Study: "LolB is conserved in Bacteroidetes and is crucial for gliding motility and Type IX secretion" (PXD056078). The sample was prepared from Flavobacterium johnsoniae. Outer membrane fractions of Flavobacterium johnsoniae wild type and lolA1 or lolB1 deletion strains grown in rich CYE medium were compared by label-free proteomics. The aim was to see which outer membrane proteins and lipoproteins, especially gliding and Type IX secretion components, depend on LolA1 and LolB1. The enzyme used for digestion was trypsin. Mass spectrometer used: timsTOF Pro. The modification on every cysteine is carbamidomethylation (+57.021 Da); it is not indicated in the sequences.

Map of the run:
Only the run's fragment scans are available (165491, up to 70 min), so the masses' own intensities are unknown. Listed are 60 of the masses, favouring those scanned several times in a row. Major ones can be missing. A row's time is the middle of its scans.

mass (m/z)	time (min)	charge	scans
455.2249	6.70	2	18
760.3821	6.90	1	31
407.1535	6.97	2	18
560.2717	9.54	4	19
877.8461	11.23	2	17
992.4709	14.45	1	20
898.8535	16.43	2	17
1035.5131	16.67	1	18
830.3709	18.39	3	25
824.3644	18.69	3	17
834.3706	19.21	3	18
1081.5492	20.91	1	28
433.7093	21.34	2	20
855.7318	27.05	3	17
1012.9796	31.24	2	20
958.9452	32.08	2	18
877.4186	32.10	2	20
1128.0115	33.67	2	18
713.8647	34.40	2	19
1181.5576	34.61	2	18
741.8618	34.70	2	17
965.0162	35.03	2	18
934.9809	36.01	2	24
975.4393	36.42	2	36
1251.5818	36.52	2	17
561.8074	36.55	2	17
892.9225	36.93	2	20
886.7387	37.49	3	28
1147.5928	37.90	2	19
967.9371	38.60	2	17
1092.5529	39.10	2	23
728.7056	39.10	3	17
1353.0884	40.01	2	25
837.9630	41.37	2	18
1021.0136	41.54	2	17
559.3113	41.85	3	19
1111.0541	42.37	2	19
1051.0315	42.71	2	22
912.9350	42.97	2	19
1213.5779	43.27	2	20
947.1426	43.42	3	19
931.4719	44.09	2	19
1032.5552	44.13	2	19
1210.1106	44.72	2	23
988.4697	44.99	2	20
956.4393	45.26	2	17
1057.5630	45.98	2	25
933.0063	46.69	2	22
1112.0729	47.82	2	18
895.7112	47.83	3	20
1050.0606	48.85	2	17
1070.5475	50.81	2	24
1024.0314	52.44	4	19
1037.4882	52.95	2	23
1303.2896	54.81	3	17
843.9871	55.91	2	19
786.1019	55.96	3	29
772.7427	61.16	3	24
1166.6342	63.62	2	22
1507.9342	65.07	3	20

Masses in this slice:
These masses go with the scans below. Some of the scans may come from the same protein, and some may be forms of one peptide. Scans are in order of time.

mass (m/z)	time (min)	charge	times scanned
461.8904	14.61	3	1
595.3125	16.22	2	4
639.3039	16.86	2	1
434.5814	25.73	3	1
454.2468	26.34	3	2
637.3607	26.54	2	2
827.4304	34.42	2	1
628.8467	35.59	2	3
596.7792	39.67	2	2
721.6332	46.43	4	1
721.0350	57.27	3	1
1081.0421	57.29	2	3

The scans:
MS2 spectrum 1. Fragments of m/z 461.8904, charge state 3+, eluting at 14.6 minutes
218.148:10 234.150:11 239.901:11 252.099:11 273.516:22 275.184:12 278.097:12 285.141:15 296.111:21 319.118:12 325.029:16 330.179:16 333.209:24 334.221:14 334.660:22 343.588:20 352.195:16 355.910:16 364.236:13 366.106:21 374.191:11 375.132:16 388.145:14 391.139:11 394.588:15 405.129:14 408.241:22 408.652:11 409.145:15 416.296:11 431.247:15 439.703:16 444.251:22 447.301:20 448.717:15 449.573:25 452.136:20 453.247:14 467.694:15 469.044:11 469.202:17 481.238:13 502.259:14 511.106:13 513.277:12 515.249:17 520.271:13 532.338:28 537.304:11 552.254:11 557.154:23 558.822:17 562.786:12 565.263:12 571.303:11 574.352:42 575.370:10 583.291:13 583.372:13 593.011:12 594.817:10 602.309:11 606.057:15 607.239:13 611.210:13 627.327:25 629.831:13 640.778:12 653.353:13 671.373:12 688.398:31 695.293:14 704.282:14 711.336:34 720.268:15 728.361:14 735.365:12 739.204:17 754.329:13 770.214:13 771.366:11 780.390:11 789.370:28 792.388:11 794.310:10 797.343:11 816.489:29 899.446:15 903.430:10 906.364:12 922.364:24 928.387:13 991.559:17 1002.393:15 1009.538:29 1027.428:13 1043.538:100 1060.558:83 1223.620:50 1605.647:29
Ions assigned:
333.209,y3
574.352,y5
671.373,y6-NH3
688.398,y6
816.489,y7
906.364,b7-NH3
1043.538,y9-NH3
1060.558,y9
1223.620,y10
Rank 1: CYEDKNLQVSK - confident, 99%

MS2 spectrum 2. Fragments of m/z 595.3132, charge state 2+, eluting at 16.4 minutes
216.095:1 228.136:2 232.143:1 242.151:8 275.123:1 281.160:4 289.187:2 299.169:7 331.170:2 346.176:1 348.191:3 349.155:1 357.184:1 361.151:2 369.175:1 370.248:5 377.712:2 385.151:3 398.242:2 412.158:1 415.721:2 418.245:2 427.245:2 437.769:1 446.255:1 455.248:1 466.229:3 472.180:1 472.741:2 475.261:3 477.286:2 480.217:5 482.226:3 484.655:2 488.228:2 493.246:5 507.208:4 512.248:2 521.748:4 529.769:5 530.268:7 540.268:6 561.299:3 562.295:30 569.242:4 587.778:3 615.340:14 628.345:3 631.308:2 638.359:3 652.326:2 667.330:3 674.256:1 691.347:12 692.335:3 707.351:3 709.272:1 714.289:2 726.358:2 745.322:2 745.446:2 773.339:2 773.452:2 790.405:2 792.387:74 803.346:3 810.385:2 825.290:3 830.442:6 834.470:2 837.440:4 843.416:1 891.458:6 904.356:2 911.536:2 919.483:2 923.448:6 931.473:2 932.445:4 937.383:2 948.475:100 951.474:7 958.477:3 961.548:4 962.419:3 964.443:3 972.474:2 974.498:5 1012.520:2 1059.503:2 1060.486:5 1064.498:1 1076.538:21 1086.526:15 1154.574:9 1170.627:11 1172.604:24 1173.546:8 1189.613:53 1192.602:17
Ions assigned:
242.151,b2
281.160,b3-H2O
299.169,b3
346.176,y7^2+
370.248,a4
398.242,b4
418.245,y4
466.229,y10-NH3^2+
475.261,y5
529.769,y11-H2O^2+
562.295,y6
691.347,y7
792.387,y8
891.458,y9
948.475,y10
1059.503,y11-NH3
1076.538,y11
Rank 1: LQGVTESGSGVR - confident, 99%

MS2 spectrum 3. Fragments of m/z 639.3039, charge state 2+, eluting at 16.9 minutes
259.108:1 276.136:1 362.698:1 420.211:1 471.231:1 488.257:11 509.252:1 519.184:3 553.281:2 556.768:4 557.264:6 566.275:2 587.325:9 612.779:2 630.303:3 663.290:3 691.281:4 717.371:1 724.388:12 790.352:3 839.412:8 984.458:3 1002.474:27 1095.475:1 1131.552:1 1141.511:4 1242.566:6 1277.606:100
Ions assigned:
259.108,b2-NH3
276.136,b2
362.698,y7^2+
420.211,y8^2+
471.231,y5-NH3
488.257,y5
556.768,y10-H2O^2+
557.264,y10-NH3^2+
587.325,y6
630.303,prec-H2O^2+
663.290,a5
691.281,b5
724.388,y7
790.352,b6
839.412,y8
984.458,y9-H2O
1002.474,y9
1277.606,prec
Rank 1: FQYDHVGQGAR - confident, 99%

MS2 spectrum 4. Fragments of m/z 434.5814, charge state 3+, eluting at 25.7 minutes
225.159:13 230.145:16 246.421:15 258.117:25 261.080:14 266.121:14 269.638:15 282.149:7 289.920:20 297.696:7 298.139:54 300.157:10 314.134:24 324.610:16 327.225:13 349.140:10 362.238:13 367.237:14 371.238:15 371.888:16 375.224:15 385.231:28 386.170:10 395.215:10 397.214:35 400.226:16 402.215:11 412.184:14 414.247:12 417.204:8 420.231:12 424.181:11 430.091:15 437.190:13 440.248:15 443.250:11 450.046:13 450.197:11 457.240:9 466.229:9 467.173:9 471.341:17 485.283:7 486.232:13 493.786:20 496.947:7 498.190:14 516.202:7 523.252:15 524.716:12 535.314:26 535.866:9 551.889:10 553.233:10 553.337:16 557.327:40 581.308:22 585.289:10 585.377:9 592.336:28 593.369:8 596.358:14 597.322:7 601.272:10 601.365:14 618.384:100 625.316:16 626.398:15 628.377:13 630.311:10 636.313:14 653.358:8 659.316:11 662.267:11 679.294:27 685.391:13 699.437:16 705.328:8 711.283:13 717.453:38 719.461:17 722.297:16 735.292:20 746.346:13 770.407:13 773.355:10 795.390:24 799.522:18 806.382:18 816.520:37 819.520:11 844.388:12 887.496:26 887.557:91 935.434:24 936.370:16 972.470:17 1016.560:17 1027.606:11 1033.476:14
Ions assigned:
298.139,int. PEA
300.157,int. EAV
314.134,int. SPE
371.888,y10^3+
443.250,int. VELT
557.327,y10^2+
585.289,b6
592.336,y11-NH3^2+
618.384,y5
625.316,int. PEAVVE
699.437,y6-H2O
717.453,y6
795.390,b8-H2O
816.520,y7
887.557,y8
Rank 1: TSPEAVVELTKK - probable, 90%

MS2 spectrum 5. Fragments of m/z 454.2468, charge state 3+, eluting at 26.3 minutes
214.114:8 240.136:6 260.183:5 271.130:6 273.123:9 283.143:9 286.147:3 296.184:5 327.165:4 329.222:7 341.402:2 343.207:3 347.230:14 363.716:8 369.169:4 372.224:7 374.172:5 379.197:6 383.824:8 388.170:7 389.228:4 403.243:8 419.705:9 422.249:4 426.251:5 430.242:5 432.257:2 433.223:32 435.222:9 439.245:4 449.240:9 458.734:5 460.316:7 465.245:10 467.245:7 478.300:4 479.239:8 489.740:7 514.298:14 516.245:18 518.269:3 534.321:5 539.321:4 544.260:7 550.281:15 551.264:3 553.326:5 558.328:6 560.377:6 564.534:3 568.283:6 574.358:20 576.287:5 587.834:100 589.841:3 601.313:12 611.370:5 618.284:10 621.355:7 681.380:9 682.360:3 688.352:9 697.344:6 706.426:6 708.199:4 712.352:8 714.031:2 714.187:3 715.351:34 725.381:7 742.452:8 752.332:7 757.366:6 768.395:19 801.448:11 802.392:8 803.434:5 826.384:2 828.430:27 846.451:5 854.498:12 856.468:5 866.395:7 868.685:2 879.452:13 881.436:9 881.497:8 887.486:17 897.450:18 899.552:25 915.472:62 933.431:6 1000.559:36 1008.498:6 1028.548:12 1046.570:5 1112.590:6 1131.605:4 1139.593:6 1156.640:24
Ions assigned:
329.222,y3-H2O
347.230,y3
460.316,y4
514.298,y9^2+
551.264,b10^2+
574.358,y5
587.834,y10^2+
742.452,y7
1156.640,y10-H2O
Rank 1: GEFERPANLSIK - confident, 99%

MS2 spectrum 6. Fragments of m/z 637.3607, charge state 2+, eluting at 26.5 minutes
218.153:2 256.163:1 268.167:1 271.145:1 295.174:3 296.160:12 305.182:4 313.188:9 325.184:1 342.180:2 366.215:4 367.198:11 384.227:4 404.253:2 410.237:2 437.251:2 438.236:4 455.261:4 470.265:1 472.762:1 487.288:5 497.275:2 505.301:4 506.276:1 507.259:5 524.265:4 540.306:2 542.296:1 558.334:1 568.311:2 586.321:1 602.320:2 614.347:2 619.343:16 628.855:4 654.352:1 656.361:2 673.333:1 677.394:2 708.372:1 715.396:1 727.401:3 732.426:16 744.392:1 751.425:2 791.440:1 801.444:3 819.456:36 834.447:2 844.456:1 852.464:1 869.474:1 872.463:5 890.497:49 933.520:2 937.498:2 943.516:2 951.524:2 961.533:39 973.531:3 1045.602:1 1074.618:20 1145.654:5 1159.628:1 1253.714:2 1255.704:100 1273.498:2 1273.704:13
Ions assigned:
218.153,y2
295.174,b3-H2O
296.160,b3-NH3
305.182,y3
313.188,b3
366.215,b4-H2O
367.198,b4-NH3
384.227,b4
404.253,y4
410.237,y8^2+
437.251,b5-H2O
438.236,b5-NH3
455.261,b5
472.762,y10-NH3^2+
487.288,y5-H2O
505.301,y5
542.296,b6
602.320,y6-NH3
619.343,y6
628.855,prec-NH3^2+
715.396,y7-NH3
732.426,y7
801.444,y8-H2O
819.456,y8
852.464,b9-H2O
890.497,y9
943.516,y10-H2O
951.524,b10-H2O
961.533,y10
1074.618,y11
1145.654,y12
Rank 1: QALAASINTVSAK - confident, 99%

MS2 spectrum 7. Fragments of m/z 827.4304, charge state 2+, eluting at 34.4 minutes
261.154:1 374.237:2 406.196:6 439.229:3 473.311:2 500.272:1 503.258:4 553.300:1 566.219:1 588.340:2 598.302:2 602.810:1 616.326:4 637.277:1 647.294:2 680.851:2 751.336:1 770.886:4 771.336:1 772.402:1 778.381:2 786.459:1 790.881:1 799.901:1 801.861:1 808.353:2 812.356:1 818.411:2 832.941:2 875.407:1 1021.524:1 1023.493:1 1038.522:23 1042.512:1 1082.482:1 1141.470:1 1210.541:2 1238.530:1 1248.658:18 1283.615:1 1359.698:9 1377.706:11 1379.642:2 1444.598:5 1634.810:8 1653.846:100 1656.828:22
Ions assigned:
261.154,y2
374.237,y3
406.196,b3
473.311,y4
503.258,b4
566.219,int. PESHD
588.340,y5
616.326,b5
680.851,y12-NH3^2+
770.886,y13^2+
818.411,prec-H2O^2+
1038.522,y9
1248.658,y11
1359.698,y12-H2O
1377.706,y12
1653.846,prec
Rank 1: IYEPIPESHDVLNK - confident, 99%

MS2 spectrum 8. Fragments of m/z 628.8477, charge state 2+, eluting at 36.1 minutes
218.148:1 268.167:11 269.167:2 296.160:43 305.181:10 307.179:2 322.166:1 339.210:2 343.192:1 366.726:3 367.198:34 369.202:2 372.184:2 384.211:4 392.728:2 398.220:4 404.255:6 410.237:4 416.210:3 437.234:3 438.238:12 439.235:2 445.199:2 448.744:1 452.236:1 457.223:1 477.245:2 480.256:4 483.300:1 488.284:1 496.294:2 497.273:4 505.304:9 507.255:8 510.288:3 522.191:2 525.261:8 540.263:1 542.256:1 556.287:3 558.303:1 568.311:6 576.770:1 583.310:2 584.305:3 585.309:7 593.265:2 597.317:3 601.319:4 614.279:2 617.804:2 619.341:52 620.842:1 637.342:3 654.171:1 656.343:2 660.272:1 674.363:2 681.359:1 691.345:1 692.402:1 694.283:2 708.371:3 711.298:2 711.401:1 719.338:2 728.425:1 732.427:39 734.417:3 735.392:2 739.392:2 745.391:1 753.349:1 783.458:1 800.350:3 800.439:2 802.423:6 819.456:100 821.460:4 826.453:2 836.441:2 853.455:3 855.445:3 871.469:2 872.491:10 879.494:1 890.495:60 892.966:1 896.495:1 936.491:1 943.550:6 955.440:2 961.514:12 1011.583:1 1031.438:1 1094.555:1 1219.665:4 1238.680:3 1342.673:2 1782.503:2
Against scan 6, the neutral mass is about 17.03 Da lighter. Shared peaks include that scan's y4, y5, y6, y7, y8, y8^2+, y9 and y10. Moved by the same mass: scan 6's b3 to 296.160, b4 to 367.198, b5 to 438.238, b6 to 525.261.
Ions assigned:
218.148,y2
268.167,a3
296.160,b3
305.181,y3
367.198,b4
404.255,y4
410.237,y8^2+
437.234,y9-NH3^2+
438.238,b5
497.273,a6
505.304,y5
507.255,b6-H2O
525.261,b6
601.319,y6-H2O
619.341,y6
732.427,y7
802.423,y8-NH3
819.456,y8
853.455,b9
872.491,y9-H2O
890.495,y9
961.514,y10
Rank 1: [Gln->pyro-Glu]-QALAASINTVSAK - confident, 99%

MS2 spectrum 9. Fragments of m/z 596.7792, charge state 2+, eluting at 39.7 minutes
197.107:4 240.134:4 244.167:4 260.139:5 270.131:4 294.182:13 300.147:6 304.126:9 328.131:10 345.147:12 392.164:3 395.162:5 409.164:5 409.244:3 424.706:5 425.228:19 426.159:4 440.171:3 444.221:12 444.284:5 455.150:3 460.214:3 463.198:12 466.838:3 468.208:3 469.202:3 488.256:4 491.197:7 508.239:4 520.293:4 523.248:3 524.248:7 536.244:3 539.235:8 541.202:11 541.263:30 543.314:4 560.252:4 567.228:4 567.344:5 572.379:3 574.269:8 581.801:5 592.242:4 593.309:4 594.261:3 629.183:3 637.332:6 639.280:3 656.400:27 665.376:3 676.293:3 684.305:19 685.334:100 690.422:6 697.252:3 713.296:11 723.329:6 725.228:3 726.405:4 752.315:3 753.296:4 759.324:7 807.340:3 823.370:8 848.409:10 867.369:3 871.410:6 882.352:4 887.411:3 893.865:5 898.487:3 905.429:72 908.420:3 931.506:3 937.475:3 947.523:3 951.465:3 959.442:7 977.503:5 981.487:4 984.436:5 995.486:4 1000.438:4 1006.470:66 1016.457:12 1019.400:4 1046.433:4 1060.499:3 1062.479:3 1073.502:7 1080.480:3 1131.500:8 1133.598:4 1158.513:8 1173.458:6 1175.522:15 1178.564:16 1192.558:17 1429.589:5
Ions assigned:
260.139,a2
294.182,y2
392.164,int. PYM
424.706,y6^2+
425.228,y3
539.235,int. PYMF
685.334,y5
848.409,y6
905.429,y7
1006.470,y8
1046.433,b8
1192.558,prec
Rank 1: WTGYPYMFK - confident, 99%

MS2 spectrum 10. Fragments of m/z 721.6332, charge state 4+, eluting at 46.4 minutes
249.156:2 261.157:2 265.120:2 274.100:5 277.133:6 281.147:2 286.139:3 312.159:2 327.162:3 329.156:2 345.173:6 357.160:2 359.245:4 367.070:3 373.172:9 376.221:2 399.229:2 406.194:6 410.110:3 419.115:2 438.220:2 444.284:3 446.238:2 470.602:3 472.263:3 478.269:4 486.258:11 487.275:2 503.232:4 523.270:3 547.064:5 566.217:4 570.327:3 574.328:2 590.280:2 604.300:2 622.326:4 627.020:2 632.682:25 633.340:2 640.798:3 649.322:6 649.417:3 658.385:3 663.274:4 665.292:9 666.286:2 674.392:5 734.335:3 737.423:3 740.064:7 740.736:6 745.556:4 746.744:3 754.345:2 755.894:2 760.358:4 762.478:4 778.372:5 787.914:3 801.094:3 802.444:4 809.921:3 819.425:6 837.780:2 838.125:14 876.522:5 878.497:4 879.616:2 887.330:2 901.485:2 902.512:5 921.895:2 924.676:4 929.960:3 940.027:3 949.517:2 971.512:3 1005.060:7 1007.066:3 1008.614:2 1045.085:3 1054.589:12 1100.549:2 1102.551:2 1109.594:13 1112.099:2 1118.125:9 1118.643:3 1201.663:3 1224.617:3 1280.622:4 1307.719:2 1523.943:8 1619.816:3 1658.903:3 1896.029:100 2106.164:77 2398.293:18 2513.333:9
Ions assigned:
274.100,b3
286.139,int. GEV
373.172,b4
486.258,b5
632.682,y17^3+
649.322,b6
665.292,int. PESHDV
760.358,b7-H2O
778.372,b7
837.780,y22^3+
876.522,y8
1005.060,y18^2+
1045.085,y19-NH3^2+
1109.594,y20-NH3^2+
1896.029,y17
2106.164,y19
2398.293,y21
Rank 1: SGEVIYEPIPESHDVLNKDIAFAVIK - probable, 90%

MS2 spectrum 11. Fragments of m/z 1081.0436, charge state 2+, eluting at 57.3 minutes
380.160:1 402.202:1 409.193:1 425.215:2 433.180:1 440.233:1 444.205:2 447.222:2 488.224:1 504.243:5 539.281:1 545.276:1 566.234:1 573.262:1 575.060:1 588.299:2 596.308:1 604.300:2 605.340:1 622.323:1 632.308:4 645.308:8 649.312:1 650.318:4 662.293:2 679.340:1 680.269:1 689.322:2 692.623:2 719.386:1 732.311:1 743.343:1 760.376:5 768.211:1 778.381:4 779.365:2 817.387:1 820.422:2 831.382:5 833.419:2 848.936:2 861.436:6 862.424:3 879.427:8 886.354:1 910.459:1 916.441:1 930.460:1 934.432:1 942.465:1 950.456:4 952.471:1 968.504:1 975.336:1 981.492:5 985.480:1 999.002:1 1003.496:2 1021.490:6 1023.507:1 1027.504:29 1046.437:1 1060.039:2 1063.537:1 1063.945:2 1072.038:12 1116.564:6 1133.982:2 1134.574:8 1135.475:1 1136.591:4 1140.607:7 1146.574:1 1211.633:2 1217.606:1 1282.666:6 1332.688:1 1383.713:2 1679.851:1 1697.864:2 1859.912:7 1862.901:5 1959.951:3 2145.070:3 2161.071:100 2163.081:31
Ions assigned:
425.215,y3
440.233,int. PVWG
447.222,b4-H2O
504.243,b5-H2O
622.323,a6
632.308,b6-H2O
645.308,y5
650.318,b6
689.322,b7-H2O
760.376,b8-H2O
778.381,b8
820.422,y15^2+
831.382,y6
848.936,y16^2+
879.427,b9
930.460,y7
950.456,b10
1003.496,b11-H2O
1021.490,b11
1027.504,y8
1072.038,prec-H2O^2+
1116.564,b12-H2O
1134.574,b12
1140.607,y9
1211.633,y10
1282.666,y11
1383.713,y12
1679.851,y16-NH3
1859.912,y17
2161.071,prec
Rank 1: SLTYGQGATAALPVWGYFMK - confident, 99%

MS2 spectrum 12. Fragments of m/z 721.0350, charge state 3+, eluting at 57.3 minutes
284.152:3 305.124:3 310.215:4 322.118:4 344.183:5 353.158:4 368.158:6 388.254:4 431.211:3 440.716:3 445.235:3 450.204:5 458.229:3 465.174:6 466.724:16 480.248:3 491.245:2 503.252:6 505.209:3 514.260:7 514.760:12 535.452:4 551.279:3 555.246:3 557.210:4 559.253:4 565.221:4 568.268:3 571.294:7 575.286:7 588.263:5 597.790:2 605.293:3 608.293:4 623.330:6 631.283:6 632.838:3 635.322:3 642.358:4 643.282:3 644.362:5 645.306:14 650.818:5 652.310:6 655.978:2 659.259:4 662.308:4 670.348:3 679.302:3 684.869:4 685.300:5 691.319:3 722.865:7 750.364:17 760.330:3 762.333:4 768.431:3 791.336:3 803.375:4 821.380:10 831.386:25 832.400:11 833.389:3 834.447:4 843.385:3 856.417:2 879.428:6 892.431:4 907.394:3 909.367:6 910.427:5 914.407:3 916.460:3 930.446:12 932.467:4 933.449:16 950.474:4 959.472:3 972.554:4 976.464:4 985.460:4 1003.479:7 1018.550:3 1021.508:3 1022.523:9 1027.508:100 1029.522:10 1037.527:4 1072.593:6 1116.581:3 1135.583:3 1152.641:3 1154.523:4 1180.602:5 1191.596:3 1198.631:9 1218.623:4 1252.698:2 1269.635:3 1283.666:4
Same neutral mass as scan 11, at another charge and at about the same time. Shared peaks include scan 11's b9, b10, b11, y5, y6, y7 and y8.
Ions assigned:
310.215,int. LPV
368.158,int. GYF
514.260,y8^2+
645.306,y5
750.364,int. PVWGYF
831.386,y6
879.428,b9
930.446,y7
933.449,b10-NH3
950.474,b10
1003.479,b11-H2O
1021.508,b11
1027.508,y8
1037.527,y19^2+
1116.581,b12-H2O
Rank 1: SLTYGQGATAALPVWGYFMK - probable, 90%

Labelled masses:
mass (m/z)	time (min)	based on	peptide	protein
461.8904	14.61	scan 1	CYEDKNLQVSK	mrcA
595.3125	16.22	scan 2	LQGVTESGSGVR	mrcA
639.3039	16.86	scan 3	FQYDHVGQGAR	mrcA
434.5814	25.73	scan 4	TSPEAVVELTKK	mrcA
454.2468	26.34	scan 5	GEFERPANLSIK	mrcA
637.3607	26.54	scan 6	QALAASINTVSAK	mrcA
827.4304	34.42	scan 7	IYEPIPESHDVLNK	mrcA
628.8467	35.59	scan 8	[Gln->pyro-Glu]-QALAASINTVSAK	mrcA
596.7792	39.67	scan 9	WTGYPYMFK	mrcA
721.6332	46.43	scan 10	SGEVIYEPIPESHDVLNKDIAFAVIK	mrcA
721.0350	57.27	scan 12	SLTYGQGATAALPVWGYFMK	mrcA
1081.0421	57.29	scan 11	SLTYGQGATAALPVWGYFMK	mrcA

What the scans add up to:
- Scans 1, 2, 3, 4, 5, 6, 7, 8, 9, 10, 11 and 12: 10 peptides of Penicillin-binding protein 1A (mrcA, Q8KRN9). These scans cover residues 449-459, 520-532, 537-548, 599-624, 626-637, 650-658, 700-719 and 721-743 of its 768 residues.